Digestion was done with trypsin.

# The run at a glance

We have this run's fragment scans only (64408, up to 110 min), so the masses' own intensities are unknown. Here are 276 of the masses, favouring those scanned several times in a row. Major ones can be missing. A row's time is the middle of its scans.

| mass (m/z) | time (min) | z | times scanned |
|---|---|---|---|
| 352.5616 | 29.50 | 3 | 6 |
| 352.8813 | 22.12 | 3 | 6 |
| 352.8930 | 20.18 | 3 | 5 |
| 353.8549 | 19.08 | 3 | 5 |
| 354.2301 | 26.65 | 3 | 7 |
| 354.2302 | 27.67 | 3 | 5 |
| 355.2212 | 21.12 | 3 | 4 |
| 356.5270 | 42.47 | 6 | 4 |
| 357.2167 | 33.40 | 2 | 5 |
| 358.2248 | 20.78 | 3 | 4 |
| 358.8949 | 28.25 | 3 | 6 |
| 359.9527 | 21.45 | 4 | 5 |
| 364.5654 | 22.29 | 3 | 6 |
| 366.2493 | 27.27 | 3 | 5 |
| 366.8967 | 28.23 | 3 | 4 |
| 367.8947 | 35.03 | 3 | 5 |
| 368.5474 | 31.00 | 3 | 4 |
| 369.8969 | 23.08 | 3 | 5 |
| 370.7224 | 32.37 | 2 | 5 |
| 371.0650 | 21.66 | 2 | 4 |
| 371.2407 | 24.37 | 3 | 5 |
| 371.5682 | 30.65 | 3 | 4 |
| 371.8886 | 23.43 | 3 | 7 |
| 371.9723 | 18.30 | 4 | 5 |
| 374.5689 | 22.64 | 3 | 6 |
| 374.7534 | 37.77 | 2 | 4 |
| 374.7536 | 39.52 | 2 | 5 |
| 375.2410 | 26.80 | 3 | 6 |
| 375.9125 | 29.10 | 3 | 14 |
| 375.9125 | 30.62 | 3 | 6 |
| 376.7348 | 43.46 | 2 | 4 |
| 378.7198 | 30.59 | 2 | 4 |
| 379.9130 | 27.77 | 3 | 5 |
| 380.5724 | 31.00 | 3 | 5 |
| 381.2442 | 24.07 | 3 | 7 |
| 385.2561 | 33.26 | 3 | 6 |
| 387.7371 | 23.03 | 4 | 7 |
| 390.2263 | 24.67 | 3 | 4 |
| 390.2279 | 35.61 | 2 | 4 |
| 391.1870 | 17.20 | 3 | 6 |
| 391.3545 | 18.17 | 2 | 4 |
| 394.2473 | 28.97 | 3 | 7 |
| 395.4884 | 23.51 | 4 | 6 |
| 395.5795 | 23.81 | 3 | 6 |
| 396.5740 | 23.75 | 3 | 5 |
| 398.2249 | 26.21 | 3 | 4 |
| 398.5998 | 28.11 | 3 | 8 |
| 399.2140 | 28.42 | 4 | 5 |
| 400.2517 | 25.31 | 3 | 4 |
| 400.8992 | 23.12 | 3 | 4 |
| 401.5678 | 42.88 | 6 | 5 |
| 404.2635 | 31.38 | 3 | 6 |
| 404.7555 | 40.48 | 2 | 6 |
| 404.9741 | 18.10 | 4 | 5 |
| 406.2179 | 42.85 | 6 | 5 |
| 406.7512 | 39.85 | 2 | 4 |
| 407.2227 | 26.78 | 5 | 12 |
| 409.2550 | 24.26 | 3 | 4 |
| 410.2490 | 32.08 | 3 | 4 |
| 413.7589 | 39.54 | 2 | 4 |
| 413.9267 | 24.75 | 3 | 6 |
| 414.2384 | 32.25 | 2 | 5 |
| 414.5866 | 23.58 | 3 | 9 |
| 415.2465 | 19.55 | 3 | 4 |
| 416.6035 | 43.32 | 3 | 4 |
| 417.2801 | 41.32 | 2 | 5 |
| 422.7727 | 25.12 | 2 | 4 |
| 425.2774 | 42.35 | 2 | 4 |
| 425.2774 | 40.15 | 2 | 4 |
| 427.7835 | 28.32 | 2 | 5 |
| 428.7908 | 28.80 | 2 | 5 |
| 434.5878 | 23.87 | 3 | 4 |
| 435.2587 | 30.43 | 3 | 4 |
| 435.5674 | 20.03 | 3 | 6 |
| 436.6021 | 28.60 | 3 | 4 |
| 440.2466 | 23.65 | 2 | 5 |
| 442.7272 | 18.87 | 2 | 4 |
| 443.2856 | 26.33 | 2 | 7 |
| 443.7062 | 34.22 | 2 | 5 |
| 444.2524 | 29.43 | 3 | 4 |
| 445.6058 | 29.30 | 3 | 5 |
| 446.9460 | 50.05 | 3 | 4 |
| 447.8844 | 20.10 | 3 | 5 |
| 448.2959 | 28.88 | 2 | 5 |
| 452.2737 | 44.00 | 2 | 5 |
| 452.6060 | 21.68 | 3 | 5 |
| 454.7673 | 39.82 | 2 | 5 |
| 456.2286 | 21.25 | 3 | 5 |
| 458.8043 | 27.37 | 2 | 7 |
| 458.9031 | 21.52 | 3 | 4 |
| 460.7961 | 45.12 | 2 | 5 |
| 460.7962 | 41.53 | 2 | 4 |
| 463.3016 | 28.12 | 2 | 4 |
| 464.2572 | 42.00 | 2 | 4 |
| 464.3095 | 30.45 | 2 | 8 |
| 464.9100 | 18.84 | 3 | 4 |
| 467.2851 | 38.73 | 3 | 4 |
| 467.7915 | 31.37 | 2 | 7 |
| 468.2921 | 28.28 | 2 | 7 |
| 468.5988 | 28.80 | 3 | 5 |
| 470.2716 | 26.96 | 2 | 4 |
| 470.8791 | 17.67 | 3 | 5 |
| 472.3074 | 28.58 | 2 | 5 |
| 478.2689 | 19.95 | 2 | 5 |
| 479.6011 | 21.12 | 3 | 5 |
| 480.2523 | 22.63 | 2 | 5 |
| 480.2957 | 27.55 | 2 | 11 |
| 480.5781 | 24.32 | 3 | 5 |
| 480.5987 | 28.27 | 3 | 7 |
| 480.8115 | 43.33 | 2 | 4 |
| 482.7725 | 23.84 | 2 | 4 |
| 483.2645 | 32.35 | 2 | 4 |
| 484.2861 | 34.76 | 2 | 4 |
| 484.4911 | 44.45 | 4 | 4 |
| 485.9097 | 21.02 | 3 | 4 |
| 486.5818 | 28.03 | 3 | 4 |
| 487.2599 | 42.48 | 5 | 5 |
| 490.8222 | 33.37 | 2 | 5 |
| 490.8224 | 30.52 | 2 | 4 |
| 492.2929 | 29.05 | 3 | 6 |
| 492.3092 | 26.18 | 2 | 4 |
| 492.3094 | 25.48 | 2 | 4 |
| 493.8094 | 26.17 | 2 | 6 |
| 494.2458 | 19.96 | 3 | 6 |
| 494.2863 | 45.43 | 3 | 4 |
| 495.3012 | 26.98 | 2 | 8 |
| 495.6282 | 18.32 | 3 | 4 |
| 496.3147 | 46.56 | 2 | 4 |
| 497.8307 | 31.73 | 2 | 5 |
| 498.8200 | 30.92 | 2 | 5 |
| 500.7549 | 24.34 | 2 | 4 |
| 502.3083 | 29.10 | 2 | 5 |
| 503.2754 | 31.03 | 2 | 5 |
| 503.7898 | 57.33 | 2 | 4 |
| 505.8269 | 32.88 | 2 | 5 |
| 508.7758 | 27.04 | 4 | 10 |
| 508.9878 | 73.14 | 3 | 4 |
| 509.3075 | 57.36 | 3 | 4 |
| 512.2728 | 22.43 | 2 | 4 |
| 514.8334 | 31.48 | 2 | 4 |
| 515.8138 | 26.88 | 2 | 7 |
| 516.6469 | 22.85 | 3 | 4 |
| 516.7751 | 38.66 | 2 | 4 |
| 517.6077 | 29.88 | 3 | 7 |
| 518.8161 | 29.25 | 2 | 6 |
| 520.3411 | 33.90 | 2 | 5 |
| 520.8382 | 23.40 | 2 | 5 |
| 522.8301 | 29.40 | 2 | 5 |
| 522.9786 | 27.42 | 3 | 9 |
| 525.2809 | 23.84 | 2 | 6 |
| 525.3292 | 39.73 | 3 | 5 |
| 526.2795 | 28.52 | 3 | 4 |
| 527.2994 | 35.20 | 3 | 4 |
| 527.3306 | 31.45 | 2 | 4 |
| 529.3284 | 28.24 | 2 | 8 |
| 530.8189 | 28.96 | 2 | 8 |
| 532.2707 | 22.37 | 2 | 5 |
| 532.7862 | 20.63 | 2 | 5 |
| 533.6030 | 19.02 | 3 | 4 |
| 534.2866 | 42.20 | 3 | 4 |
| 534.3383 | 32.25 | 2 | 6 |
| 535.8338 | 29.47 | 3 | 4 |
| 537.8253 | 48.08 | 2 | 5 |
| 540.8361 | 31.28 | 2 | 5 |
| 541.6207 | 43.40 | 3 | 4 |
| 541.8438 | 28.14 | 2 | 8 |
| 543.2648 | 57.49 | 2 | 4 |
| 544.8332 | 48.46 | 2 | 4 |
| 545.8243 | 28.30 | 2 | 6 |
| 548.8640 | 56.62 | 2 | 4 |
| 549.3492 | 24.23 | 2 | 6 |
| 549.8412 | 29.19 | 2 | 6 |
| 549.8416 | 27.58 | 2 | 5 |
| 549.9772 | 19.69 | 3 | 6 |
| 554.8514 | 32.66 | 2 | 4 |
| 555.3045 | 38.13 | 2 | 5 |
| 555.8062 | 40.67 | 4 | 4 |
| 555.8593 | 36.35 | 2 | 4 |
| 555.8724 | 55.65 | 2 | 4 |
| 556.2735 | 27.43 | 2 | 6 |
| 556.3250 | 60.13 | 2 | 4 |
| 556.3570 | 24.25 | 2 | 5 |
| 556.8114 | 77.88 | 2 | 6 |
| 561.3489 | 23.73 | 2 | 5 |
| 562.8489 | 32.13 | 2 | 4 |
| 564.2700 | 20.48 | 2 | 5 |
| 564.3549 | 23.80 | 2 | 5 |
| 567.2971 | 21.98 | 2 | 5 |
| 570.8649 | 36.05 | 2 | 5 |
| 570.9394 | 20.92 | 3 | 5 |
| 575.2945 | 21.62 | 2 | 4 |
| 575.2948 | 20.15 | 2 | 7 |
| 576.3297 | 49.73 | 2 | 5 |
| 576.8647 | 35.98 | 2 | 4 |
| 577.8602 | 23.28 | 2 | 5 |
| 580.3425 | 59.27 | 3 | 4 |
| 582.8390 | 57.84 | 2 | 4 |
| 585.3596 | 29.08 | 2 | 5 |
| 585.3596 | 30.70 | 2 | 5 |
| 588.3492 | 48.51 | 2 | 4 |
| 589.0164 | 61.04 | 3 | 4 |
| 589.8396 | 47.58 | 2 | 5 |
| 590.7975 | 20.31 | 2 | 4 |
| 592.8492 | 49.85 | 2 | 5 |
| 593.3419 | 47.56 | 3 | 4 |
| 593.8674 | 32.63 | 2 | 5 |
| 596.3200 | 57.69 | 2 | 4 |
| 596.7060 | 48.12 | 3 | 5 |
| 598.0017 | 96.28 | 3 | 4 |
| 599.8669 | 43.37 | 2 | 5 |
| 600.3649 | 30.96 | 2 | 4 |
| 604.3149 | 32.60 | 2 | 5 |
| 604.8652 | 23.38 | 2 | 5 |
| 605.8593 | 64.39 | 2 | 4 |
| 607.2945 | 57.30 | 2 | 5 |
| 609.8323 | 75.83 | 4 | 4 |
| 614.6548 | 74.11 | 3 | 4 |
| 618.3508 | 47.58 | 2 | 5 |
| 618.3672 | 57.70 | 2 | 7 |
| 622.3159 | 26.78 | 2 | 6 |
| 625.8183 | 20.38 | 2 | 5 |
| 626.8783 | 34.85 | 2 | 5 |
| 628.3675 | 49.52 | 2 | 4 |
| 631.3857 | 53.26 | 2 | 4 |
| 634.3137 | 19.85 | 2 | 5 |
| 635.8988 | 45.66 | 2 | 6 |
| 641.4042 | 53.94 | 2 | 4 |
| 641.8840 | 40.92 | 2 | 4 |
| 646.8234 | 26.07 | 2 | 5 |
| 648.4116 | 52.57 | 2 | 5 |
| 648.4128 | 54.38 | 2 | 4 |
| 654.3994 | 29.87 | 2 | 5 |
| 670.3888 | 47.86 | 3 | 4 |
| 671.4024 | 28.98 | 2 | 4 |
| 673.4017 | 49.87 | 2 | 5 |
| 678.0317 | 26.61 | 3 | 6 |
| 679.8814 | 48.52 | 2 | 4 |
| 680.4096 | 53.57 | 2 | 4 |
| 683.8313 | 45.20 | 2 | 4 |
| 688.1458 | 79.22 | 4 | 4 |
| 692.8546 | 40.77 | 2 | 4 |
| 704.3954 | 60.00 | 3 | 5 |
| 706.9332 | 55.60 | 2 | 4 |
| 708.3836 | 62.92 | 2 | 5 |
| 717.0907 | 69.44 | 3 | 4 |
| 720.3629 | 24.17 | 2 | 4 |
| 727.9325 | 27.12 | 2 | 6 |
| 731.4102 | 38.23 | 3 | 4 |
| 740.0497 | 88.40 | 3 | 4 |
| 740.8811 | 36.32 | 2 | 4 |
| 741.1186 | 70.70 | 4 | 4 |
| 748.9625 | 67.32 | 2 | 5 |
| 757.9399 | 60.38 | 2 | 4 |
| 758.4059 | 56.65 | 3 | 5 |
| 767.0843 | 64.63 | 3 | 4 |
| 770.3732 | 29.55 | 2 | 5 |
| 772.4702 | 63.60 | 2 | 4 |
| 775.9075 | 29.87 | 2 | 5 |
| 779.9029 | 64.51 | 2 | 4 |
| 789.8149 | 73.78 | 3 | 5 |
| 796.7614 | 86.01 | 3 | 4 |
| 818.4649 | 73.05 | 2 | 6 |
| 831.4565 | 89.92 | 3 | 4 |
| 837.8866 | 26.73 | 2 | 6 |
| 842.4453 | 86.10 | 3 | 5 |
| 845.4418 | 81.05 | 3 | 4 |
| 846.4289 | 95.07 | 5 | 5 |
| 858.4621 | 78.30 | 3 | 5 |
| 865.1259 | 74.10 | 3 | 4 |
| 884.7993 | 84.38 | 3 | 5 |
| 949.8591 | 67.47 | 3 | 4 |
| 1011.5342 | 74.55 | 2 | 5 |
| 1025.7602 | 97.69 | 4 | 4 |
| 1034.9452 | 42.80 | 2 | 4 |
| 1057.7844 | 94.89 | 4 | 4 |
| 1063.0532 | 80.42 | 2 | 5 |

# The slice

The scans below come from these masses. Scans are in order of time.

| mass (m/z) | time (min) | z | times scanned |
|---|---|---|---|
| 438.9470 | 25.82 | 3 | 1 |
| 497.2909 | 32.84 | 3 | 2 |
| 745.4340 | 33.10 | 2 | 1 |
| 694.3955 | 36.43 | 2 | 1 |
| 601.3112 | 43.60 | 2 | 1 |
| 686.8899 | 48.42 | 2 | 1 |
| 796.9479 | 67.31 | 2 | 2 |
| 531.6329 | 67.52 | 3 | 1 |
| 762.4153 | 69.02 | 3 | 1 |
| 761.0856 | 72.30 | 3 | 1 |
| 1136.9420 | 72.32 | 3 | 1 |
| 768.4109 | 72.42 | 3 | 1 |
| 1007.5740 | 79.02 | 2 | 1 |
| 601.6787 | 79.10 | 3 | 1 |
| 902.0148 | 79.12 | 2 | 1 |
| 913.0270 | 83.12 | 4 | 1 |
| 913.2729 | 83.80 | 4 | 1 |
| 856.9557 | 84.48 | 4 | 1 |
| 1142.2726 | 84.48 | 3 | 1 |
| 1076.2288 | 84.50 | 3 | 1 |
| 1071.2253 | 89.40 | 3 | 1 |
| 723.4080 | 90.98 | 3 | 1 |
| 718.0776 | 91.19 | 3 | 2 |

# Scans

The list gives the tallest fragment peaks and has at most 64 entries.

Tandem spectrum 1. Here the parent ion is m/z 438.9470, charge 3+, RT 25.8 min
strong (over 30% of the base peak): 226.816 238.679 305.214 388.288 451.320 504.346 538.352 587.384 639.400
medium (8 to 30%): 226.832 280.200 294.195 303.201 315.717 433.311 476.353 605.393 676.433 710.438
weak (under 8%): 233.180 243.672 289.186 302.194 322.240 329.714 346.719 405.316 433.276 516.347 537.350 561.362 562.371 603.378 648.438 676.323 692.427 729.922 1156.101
Marked peaks: 451.320 is y1, 538.352 is y2, 639.400 is y3, 710.438 is y4, 504.346 is b2, 605.393 is b3, 303.201 is b3++, 676.433 is b4, 433.311 is y1-H2O, 692.427 is y4-H2O, 346.719 is y4-H2O++, 243.672 is b2-H2O++, 587.384 is b3-H2O, 294.195 is b3-H2O++, 329.714 is b4-H2O++, 405.316 is a1, 476.353 is a2, 648.438 is a4, 305.214 is tag ion
Peptide call: K(tmtpro)ATATSK(tmtpro) [more likely than not]; else (tmtpro)-KATATSK(tmtpro) [less likely]
These differ only in where the modification sits.

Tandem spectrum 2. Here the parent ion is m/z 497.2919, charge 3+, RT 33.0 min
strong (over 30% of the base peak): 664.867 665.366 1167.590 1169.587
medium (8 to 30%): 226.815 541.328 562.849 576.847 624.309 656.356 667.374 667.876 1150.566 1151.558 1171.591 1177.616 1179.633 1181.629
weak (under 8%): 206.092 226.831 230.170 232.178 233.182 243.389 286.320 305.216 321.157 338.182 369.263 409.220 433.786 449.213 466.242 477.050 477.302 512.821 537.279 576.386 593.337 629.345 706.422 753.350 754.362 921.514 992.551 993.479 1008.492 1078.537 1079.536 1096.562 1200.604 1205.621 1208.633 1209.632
Marked peaks: 338.182 is y2, 409.220 is y3, 466.242 is y4, 537.279 is y5, 624.309 is y6, 753.350 is y7, 369.263 is b1++, 433.786 is b2++, 477.302 is b3++, 512.821 is b4++, 541.328 is b5++, 576.847 is b6++, 321.157 is y2-NH3, 449.213 is y4-NH3, 305.216 is tag ion
Peptide call: (tmtpro)-K(tmtpro)ESAGAYR [highly likely]

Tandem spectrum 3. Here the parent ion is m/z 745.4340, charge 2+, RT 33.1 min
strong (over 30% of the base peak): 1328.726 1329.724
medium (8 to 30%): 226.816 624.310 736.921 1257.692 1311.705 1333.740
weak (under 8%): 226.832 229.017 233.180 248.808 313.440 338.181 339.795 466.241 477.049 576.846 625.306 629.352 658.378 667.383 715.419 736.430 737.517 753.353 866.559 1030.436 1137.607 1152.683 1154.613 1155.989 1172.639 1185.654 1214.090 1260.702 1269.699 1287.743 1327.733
Same neutral mass as scan 2, at another charge and at about the same time. The peaks in common include scan 2's b6++, y2, y4, y6 and y7.
Marked peaks: 338.181 is y2, 466.241 is y4, 624.310 is y6, 753.353 is y7, 737.517 is b1, 866.559 is b2, 1152.683 is b6, 576.846 is b6++, 658.378 is b7++, 736.430 is precursor-H2O++, 736.921 is precursor-NH3++
Peptide call: (tmtpro)-K(tmtpro)ESAGAYR [almost certain]

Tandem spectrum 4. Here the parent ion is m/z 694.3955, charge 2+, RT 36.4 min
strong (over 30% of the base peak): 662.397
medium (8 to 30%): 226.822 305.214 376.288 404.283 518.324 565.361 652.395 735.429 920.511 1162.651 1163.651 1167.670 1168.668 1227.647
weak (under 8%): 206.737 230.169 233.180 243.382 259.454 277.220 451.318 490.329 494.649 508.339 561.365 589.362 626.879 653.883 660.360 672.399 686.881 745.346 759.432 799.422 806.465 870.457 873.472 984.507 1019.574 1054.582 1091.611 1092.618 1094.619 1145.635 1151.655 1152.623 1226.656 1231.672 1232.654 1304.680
Marked peaks: 451.318 is y1, 508.339 is y2, 565.361 is y3, 652.395 is y4, 799.422 is y5, 870.457 is y6, 984.507 is y7, 404.283 is b1, 518.324 is b2, 589.362 is b3, 735.429 is y5-CH4SO, 806.465 is y6-CH4SO, 920.511 is y7-CH4SO, 672.399 is b4-CH4SO, 759.432 is b5-CH4SO, 873.472 is b7-CH4SO, 376.288 is a1, 490.329 is a2, 561.365 is a3, 662.397 is precursor-CH4SO++, 305.214 is tag ion
Peptide call: (tmtpro)-VNAM(ox)SGGK(tmtpro) [almost certain]

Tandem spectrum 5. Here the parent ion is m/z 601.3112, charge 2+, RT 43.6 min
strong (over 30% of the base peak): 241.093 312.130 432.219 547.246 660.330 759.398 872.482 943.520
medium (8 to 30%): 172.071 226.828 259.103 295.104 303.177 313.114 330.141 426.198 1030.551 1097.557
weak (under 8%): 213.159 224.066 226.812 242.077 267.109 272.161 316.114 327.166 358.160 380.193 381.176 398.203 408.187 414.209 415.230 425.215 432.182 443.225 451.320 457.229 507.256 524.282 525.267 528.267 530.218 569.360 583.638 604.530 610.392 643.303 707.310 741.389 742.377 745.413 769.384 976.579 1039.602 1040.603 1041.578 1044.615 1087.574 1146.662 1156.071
Marked peaks: 303.177 is y3, 432.219 is y4, 547.246 is y5, 660.330 is y6, 759.398 is y7, 872.482 is y8, 943.520 is y9, 1030.551 is y10, 1087.574 is y11, 172.071 is b2, 259.103 is b3, 330.141 is b4, 443.225 is b5, 414.209 is y4-H2O, 530.218 is y5-NH3, 643.303 is y6-NH3, 741.389 is y7-H2O, 742.377 is y7-NH3, 241.093 is b3-H2O, 242.077 is b3-NH3, 312.130 is b4-H2O, 313.114 is b4-NH3, 425.215 is b5-H2O, 426.198 is b5-NH3, 524.282 is b6-H2O, 525.267 is b6-NH3, 415.230 is a5, 213.159 is internal-LV, 272.161 is internal-SAL, 316.114 is internal-DEA, 358.160 is internal-IDE, 457.229 is internal-VIDE
Peptide call: NGSALVIDEAGR [almost certain]

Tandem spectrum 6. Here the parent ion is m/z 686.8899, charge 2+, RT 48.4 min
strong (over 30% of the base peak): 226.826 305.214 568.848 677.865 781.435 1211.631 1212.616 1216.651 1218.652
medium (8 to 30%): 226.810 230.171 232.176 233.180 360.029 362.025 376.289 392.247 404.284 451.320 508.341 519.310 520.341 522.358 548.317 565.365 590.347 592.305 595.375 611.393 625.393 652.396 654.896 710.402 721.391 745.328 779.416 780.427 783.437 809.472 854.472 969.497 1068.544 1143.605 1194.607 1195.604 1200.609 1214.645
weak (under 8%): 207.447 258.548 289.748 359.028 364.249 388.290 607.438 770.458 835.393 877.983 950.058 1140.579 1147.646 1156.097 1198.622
Relative to scan 4, the neutral mass is about 15.01 Da lighter. Recurring here: scan 4's b1, y1, y2, y3 and y4. Shifted by that mass: that scan's y7 to 969.497.
Marked peaks: 451.320 is y1, 508.341 is y2, 565.365 is y3, 652.396 is y4, 783.437 is y5, 854.472 is y6, 969.497 is y7, 404.284 is b1, 519.310 is b2, 590.347 is b3, 721.391 is b4, 376.289 is a1, 305.214 is tag ion
Peptide call: (tmtpro)-VN(deam)AMSGGK(tmtpro) [almost certain]

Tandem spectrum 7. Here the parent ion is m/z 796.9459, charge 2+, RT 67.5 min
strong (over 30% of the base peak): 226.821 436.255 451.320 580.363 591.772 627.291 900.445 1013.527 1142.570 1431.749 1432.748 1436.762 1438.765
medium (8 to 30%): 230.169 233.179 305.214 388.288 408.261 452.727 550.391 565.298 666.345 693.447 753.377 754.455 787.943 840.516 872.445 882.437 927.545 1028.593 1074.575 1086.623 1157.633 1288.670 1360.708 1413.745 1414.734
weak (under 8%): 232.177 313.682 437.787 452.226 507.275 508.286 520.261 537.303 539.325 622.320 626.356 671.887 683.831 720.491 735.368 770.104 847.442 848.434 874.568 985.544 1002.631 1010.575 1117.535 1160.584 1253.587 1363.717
Marked peaks: 451.320 is y1, 580.363 is y2, 693.447 is y3, 840.516 is y4, 927.545 is y5, 1028.593 is y6, 1157.633 is y7, 436.255 is b1, 565.298 is b2, 666.345 is b3, 753.377 is b4, 900.445 is b5, 1013.527 is b6, 1142.570 is b7, 1010.575 is y6-H2O, 735.368 is b4-H2O, 882.437 is b5-H2O, 408.261 is a1, 537.303 is a2, 872.445 is a5, 787.943 is precursor-H2O++, 305.214 is tag ion
Peptide call: (tmtpro)-METSFIEK(tmtpro) [almost certain]

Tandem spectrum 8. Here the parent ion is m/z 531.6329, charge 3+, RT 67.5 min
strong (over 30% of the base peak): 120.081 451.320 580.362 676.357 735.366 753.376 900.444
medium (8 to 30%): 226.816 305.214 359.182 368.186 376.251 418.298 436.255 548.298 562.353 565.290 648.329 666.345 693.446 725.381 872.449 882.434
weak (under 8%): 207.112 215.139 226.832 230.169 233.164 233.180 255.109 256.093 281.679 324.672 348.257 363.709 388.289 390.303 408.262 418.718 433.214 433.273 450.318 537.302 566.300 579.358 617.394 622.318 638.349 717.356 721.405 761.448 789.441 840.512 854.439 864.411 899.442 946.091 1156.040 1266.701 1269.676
Same neutral mass as scan 7, at another charge and at about the same time. The peaks in common include that scan's b1, b3, b4, b5, y1, y2, y3 and y4.
Marked peaks: 451.320 is y1, 580.362 is y2, 693.446 is y3, 840.512 is y4, 436.255 is b1, 666.345 is b3, 753.376 is b4, 900.444 is b5, 562.353 is y2-H2O, 281.679 is y2-H2O++, 648.329 is b3-H2O, 735.366 is b4-H2O, 882.434 is b5-H2O, 408.262 is a1, 537.302 is a2, 638.349 is a3, 725.381 is a4, 872.449 is a5, 120.081 is immonium F, 305.214 is tag ion
Peptide call: (tmtpro)-METSFIEK(tmtpro) [almost certain]

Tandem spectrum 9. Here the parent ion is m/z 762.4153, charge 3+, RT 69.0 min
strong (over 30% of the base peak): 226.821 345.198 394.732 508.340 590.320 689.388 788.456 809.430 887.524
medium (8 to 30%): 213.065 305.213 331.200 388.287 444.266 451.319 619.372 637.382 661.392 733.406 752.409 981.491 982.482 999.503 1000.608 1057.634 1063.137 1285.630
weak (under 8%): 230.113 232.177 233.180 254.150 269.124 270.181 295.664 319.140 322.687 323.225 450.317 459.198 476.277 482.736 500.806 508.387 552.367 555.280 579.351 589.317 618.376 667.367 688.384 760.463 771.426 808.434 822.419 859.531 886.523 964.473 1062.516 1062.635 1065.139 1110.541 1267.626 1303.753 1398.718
Marked peaks: 451.319 is y1, 508.340 is y2, 637.382 is y3, 752.409 is y4, 809.430 is y5, 999.503 is y6, 1285.630 is y9, 1398.718 is y10, 476.277 is b2, 590.320 is b3, 689.388 is b4, 788.456 is b5, 887.524 is b6, 1000.608 is b7, 1057.634 is b8, 619.372 is y3-H2O, 981.491 is y6-H2O, 982.482 is y6-NH3, 1110.541 is y7-NH3, 555.280 is y7-H2O++, 1267.626 is y9-H2O, 771.426 is b5-NH3, 661.392 is a4, 760.463 is a5, 859.531 is a6, 230.113 is internal-TQ, 270.181 is internal-VLG, 319.140 is internal-QW(kyn), 305.213 is tag ion
Peptide call: (tmtpro)-GNNVVVLGTQW(kyn)GDEGK(tmtpro) [highly likely]

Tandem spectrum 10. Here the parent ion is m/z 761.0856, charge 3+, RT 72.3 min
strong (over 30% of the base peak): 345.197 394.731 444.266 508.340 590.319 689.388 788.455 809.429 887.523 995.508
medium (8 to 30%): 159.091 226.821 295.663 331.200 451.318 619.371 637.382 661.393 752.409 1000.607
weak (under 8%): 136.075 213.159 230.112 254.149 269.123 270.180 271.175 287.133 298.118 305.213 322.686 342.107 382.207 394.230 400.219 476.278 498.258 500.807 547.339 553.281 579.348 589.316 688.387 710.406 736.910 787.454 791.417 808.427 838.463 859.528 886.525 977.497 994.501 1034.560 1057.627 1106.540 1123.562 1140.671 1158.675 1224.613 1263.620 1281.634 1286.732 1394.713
Against scan 9, this peptide measures about 3.99 Da lighter. Shared peaks include scan 9's b6, b7, b8, y1, y2, y3, y4 and y5. Moved by the same mass: scan 9's y6 to 995.508, y9 to 1281.634, y10 to 1394.713.
Marked peaks: 451.318 is y1, 508.340 is y2, 637.382 is y3, 752.409 is y4, 809.429 is y5, 995.508 is y6, 498.258 is y6++, 1123.562 is y7, 1224.613 is y8, 1281.634 is y9, 1394.713 is y10, 476.278 is b2, 590.319 is b3, 689.388 is b4, 788.455 is b5, 887.523 is b6, 1000.607 is b7, 1057.627 is b8, 1158.675 is b9, 1286.732 is b10, 619.371 is y3-H2O, 791.417 is y5-H2O, 977.497 is y6-H2O, 1106.540 is y7-NH3, 553.281 is y7-H2O++, 1263.620 is y9-H2O, 1140.671 is b9-H2O, 661.393 is a4, 859.528 is a6, 213.159 is internal-VL, 230.112 is internal-TQ, 269.123 is internal-GTQ-H2O, 270.180 is internal-VLG, 287.133 is internal-GTQ, 400.219 is internal-LGTQ, 159.091 is immonium W, 305.213 is tag ion
Peptide call: (tmtpro)-GNNVVVLGTQWGDEGK(tmtpro) [almost certain]

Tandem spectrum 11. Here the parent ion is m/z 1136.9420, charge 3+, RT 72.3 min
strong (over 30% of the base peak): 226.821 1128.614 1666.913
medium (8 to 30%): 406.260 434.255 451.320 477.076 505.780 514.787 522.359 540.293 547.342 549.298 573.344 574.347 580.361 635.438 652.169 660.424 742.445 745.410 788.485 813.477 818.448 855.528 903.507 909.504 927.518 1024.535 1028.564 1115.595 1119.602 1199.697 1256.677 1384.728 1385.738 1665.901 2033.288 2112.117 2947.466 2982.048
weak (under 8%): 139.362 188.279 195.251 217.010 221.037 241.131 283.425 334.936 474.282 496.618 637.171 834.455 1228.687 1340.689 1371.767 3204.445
Marked peaks: 474.282 is y3, 573.344 is y4, 818.448 is y7, 1128.614 is y10, 1256.677 is y11, 1384.728 is y12, 1665.901 is y15, 406.260 is b1, 574.347 is b3, 742.445 is b5, 813.477 is b6, 927.518 is b7, 1028.564 is b8, 1115.595 is b9, 1228.687 is b10, 909.504 is b7-H2O, 1385.738 is y12 M+1, 1666.913 is y15 M+1
Peptide call: (tmtpro)-TPAPAANTSISATQQPAIQQPNVSGTVWIR [almost certain]

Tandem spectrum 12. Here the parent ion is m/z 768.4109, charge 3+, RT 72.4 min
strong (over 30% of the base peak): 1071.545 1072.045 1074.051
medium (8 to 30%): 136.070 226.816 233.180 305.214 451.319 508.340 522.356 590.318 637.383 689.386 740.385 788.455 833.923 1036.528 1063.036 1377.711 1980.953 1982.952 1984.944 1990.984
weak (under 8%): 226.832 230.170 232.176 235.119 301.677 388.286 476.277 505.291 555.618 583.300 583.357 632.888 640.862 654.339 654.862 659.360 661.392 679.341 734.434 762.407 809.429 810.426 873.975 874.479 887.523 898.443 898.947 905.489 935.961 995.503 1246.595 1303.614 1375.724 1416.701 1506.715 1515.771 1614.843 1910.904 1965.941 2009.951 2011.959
Marked peaks: none made
Peptide call: unknown

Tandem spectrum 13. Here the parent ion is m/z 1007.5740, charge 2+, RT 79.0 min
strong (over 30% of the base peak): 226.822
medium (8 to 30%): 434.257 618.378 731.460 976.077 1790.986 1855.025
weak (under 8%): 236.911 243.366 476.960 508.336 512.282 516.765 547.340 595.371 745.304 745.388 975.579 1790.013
Marked peaks: 508.336 is y2, 595.371 is y3, 434.257 is b1, 547.340 is b2, 618.378 is b3, 731.460 is b4, 512.282 is y7-H2O++
Peptide call: (tmtpro)-ELALLEGM(ox)EISGK(tmtpro) [almost certain]

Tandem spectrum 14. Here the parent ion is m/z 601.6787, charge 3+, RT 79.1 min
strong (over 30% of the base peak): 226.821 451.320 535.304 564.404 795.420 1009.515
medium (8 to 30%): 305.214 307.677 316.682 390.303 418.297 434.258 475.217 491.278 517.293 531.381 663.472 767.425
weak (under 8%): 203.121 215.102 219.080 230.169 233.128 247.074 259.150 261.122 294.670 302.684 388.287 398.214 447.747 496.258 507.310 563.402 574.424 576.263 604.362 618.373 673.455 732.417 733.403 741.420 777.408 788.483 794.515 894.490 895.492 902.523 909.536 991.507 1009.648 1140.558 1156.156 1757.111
Marked peaks: 451.320 is y1, 564.404 is y2, 663.472 is y3, 794.515 is y4, 909.536 is y5, 434.258 is b1, 535.304 is b2, 795.420 is b4, 894.490 is b5, 1009.515 is b6, 1140.558 is b7, 517.293 is b2-H2O, 777.408 is b4-H2O, 991.507 is b6-H2O, 507.310 is a2, 604.362 is a3, 767.425 is a4, 215.102 is internal-VD, 219.080 is internal-DM-CO, 233.128 is internal-PY-CO, 247.074 is internal-DM, 261.122 is internal-PY, 475.217 is internal-PYVD, 305.214 is tag ion, 895.492 is b5 M+1
Peptide call: (tmtpro)-ETPYVDMVLK(tmtpro) [almost certain]

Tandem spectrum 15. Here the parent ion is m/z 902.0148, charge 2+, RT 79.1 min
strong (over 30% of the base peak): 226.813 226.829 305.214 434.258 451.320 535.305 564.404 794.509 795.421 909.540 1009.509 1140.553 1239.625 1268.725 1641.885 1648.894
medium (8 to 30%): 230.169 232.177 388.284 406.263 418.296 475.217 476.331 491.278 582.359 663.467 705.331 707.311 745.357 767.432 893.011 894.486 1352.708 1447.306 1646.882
The same neutral mass as scan 14, at another charge and at about the same time. The peaks in common include scan 14's b5, b6, b7, y1, y2, y3, y4 and y5.
Marked peaks: 451.320 is y1, 564.404 is y2, 663.467 is y3, 794.509 is y4, 909.540 is y5, 1268.725 is y8, 434.258 is b1, 535.305 is b2, 795.421 is b4, 894.486 is b5, 1009.509 is b6, 1140.553 is b7, 1239.625 is b8, 1352.708 is b9, 406.263 is a1, 893.011 is precursor-H2O++, 475.217 is internal-PYVD, 705.331 is internal-PYVDMV, 305.214 is tag ion
Peptide call: (tmtpro)-ETPYVDMVLK(tmtpro) [almost certain]

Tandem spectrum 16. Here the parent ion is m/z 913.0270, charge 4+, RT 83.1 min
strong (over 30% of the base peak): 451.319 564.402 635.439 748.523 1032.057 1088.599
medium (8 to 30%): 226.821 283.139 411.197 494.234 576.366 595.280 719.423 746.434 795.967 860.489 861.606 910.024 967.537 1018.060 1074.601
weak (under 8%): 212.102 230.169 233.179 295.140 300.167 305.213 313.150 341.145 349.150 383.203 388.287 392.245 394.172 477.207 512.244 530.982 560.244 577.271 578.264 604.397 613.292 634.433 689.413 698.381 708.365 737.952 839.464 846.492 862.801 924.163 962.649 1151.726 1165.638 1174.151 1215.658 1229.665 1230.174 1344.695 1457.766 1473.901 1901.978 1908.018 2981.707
Marked peaks: 451.319 is y1, 564.402 is y2, 635.439 is y3, 748.523 is y4, 861.606 is y5, 962.649 is y6, 1473.901 is y11, 392.245 is b1, 604.397 is b3, 719.423 is b4, 1151.726 is b5, 576.366 is b5++, 689.413 is b7++, 746.434 is b8++, 795.967 is b9++, 860.489 is b10++, 910.024 is b11++, 967.537 is b12++, 1032.057 is b13++, 1088.599 is b14++, 1165.638 is b16++, 1229.665 is b17++, 283.139 is internal-PGQ, 341.145 is internal-PEN, 411.197 is internal-PGQQ, 512.244 is internal-PGQQT, 613.292 is internal-PGQQTT, 305.213 is tag ion, 1230.174 is b17++ M+1
Peptide call: (tmtpro)-SLVDK(tmtpro)PENVEVDEIPGQQTTLLALK(tmtpro) [almost certain]

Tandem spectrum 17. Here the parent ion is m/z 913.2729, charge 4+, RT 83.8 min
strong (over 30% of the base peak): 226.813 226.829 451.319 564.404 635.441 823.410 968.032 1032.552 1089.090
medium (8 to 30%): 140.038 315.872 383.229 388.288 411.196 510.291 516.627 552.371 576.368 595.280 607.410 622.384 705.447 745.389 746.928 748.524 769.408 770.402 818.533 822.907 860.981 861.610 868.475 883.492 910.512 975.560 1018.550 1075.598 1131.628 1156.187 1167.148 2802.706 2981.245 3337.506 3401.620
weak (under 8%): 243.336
Relative to scan 16, the neutral mass is about 0.98 Da heavier. Shared peaks include that scan's b5++, y1, y2, y3, y4 and y5. Shifted by that mass, divided by the ion's charge: scan 16's b8++ to 746.928, b10++ to 860.981, b11++ to 910.512, b12++ to 968.032, b13++ to 1032.552.
Marked peaks: 451.319 is y1, 564.404 is y2, 635.441 is y3, 748.524 is y4, 861.610 is y5, 576.368 is b5++, 746.928 is b8++, 860.981 is b10++, 910.512 is b11++, 968.032 is b12++, 1032.552 is b13++, 1089.090 is b14++, 411.196 is internal-PGQQ
Peptide call: (tmtpro)-SLVDK(tmtpro)PEN(deam)VEVDEIPGQQTTLLALK(tmtpro) [highly likely]

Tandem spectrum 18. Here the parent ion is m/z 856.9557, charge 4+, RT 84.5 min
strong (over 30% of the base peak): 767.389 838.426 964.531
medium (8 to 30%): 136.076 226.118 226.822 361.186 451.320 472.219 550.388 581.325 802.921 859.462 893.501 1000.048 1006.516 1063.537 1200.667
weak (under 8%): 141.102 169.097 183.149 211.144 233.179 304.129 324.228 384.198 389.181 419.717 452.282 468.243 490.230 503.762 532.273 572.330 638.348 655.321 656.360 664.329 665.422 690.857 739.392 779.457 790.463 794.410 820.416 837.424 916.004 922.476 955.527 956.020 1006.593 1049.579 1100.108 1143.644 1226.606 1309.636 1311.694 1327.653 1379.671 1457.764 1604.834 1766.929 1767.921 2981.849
Marked peaks: 451.320 is y1, 550.388 is y2, 779.457 is y4, 893.501 is y5, 1006.593 is y6, 1143.644 is y7, 572.330 is y7++, 1200.667 is y8, 1457.764 is y10, 1604.834 is y11, 802.921 is y11++, 859.462 is y12++, 916.004 is y13++, 964.531 is y14++, 1000.048 is y15++, 1049.579 is y16++, 1100.108 is y17++, 452.282 is b1, 581.325 is b2, 638.348 is b3, 767.389 is b4, 838.426 is b5, 1006.516 is b7, 1063.537 is b8, 1226.606 is b9, 1327.653 is b10, 1311.694 is y9-NH3, 794.410 is y11-NH3++, 955.527 is y14-H2O++, 956.020 is y14-NH3++, 820.416 is b5-H2O, 1309.636 is b10-H2O, 739.392 is a4, 141.102 is internal-AP-CO, 169.097 is internal-AP, 183.149 is internal-PI-CO, 211.144 is internal-PI, 226.118 is internal-PAG, 324.228 is internal-PIL, 389.181 is internal-PAGY, 490.230 is internal-PAGYT, 136.076 is immonium Y
Peptide call: (tmtpro)-FEGEAPAGYTVAPILFEQGHLNNDVK(tmtpro) [almost certain]

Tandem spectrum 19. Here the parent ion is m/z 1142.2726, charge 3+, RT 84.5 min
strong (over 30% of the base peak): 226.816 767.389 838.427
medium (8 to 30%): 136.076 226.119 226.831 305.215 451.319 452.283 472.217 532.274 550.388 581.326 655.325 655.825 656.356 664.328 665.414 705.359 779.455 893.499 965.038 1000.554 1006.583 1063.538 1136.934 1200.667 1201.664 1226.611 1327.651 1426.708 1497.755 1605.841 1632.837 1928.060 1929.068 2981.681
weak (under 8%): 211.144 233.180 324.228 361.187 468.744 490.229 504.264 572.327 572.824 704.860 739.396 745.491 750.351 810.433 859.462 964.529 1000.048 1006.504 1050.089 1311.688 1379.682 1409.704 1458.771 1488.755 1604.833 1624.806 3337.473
Same neutral mass as scan 18, in a different charge state and at about the same time. Shared peaks include that scan's y5, y6, y7++, y8, y11, y12++, y14++ and y15++.
Marked peaks: 451.319 is y1, 550.388 is y2, 665.414 is y3, 779.455 is y4, 893.499 is y5, 1006.583 is y6, 572.327 is y7++, 1200.667 is y8, 1604.833 is y11, 859.462 is y12++, 1928.060 is y14, 964.529 is y14++, 1000.048 is y15++, 452.283 is b1, 581.326 is b2, 767.389 is b4, 838.427 is b5, 1063.538 is b8, 1226.611 is b9, 1327.651 is b10, 1426.708 is b11, 1497.755 is b12, 1311.688 is y9-NH3, 656.356 is y9-NH3++, 739.396 is a4, 810.433 is a5, 211.144 is internal-PI, 226.119 is internal-PAG, 324.228 is internal-PIL, 490.229 is internal-PAGYT, 136.076 is immonium Y, 305.215 is tag ion, 572.824 is y7++ M+1, 1000.554 is y15++ M+1, 1201.664 is y8 M+1, 1605.841 is y11 M+1, 1929.068 is y14 M+1
Peptide call: (tmtpro)-FEGEAPAGYTVAPILFEQGHLNNDVK(tmtpro) [almost certain]

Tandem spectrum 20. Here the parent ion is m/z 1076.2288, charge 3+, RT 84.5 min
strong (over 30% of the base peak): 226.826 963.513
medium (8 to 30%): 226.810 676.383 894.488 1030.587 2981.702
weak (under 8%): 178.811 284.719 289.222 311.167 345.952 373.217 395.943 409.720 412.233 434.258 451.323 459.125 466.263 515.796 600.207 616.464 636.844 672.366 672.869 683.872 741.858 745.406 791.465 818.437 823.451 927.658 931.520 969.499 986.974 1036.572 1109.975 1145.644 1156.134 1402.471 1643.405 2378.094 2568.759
Marked peaks: 451.323 is y1, 969.499 is y6, 818.437 is b5, 931.520 is b6, 1030.587 is b7, 791.465 is y5-CH4SO, 672.366 is b4-H2O
Peptide call: (tmtpro)-AEGQQLVNQAMGGILQDSINEM(ox)GAK(tmtpro) [about even]

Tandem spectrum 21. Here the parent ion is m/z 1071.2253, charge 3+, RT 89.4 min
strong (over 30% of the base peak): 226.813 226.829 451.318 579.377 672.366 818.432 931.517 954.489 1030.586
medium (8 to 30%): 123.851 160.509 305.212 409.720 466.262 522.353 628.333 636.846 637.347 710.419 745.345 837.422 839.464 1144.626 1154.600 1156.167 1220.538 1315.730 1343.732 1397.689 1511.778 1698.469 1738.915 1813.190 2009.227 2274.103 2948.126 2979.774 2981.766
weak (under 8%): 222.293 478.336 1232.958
Marked peaks: 451.318 is y1, 522.353 is y2, 579.377 is y3, 710.419 is y4, 839.464 is y5, 954.489 is y6, 1154.600 is y8, 1397.689 is y10, 818.432 is b5, 931.517 is b6, 1030.586 is b7, 1144.626 is b8, 1343.732 is b10, 672.366 is b4-H2O, 1315.730 is a10, 305.212 is tag ion
Peptide call: (tmtpro)-AEGQQLVNQAMGGILQDSIN(deam)EMGAK(tmtpro) [almost certain]

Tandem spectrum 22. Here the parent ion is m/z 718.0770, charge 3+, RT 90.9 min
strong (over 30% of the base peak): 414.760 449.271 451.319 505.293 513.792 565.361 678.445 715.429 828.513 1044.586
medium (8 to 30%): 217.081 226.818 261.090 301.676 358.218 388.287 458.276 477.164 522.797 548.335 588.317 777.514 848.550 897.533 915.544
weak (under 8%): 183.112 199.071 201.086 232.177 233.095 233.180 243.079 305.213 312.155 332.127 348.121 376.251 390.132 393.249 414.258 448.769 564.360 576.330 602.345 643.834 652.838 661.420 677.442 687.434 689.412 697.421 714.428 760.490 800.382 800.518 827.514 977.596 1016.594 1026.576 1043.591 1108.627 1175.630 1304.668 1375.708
Marked peaks: 451.319 is y1, 565.361 is y2, 678.445 is y3, 777.514 is y4, 848.550 is y5, 977.596 is y6, 1108.627 is y7, 376.251 is b1, 505.293 is b2, 602.345 is b3, 715.429 is b4, 828.513 is b5, 915.544 is b6, 1044.586 is b7, 1175.630 is b8, 1304.668 is b9, 1375.708 is b10, 548.335 is y2-NH3, 661.420 is y3-NH3, 760.490 is y4-NH3, 697.421 is b4-H2O, 897.533 is b6-H2O, 1026.576 is b7-H2O, 687.434 is a4, 800.518 is a5, 1016.594 is a7, 199.071 is internal-SE-H2O, 201.086 is internal-EA, 217.081 is internal-SE, 233.095 is internal-EM-CO, 243.079 is internal-EM-H2O, 261.090 is internal-EM, 332.127 is internal-MEA, 348.121 is internal-SEM, 390.132 is internal-EME, 477.164 is internal-SEME, 305.213 is tag ion
Peptide call: (tmtpro)-AEPLISEMEAVINK(tmtpro) [almost certain]

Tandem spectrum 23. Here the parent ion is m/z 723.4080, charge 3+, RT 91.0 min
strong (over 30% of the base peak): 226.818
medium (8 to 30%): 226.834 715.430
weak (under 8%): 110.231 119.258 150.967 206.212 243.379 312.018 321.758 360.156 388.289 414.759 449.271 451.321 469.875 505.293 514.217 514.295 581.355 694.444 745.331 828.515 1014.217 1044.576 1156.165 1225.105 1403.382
Against scan 22, the neutral mass is about 15.99 Da heavier. The peaks in common include scan 22's b2, b4, b5 and y1.
Marked peaks: 451.321 is y1, 505.293 is b2, 715.430 is b4, 828.515 is b5
Peptide call: (tmtpro)-AEPLISEM(ox)EAVINK(tmtpro) [highly likely]

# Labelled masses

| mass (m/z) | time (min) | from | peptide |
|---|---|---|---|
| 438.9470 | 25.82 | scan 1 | K(tmtpro)ATATSK(tmtpro) (site uncertain) |
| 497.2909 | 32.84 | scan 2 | (tmtpro)-K(tmtpro)ESAGAYR |
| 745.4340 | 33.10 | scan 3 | (tmtpro)-K(tmtpro)ESAGAYR |
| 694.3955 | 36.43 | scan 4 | (tmtpro)-VNAM(ox)SGGK(tmtpro) |
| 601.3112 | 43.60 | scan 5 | NGSALVIDEAGR |
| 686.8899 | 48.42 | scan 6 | (tmtpro)-VN(deam)AMSGGK(tmtpro) |
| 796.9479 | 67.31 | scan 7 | (tmtpro)-METSFIEK(tmtpro) |
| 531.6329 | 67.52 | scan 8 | (tmtpro)-METSFIEK(tmtpro) |
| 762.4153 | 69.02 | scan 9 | (tmtpro)-GNNVVVLGTQW(kyn)GDEGK(tmtpro) |
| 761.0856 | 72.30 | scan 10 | (tmtpro)-GNNVVVLGTQWGDEGK(tmtpro) |
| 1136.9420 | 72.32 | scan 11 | (tmtpro)-TPAPAANTSISATQQPAIQQPNVSGTVWIR |
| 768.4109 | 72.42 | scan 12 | unknown |
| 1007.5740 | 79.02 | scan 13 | (tmtpro)-ELALLEGM(ox)EISGK(tmtpro) |
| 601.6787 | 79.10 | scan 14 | (tmtpro)-ETPYVDMVLK(tmtpro) |
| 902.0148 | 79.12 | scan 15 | (tmtpro)-ETPYVDMVLK(tmtpro) |
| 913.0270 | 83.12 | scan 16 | (tmtpro)-SLVDK(tmtpro)PENVEVDEIPGQQTTLLALK(tmtpro) |
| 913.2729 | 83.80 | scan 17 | (tmtpro)-SLVDK(tmtpro)PEN(deam)VEVDEIPGQQTTLLALK(tmtpro) |
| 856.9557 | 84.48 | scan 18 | (tmtpro)-FEGEAPAGYTVAPILFEQGHLNNDVK(tmtpro) |
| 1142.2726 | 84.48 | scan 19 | (tmtpro)-FEGEAPAGYTVAPILFEQGHLNNDVK(tmtpro) |
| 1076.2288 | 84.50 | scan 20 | (tmtpro)-AEGQQLVNQAMGGILQDSINEM(ox)GAK(tmtpro) (uncertain) |
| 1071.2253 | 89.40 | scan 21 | (tmtpro)-AEGQQLVNQAMGGILQDSIN(deam)EMGAK(tmtpro) |
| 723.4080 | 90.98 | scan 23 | (tmtpro)-AEPLISEM(ox)EAVINK(tmtpro) |
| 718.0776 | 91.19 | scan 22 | (tmtpro)-AEPLISEMEAVINK(tmtpro) |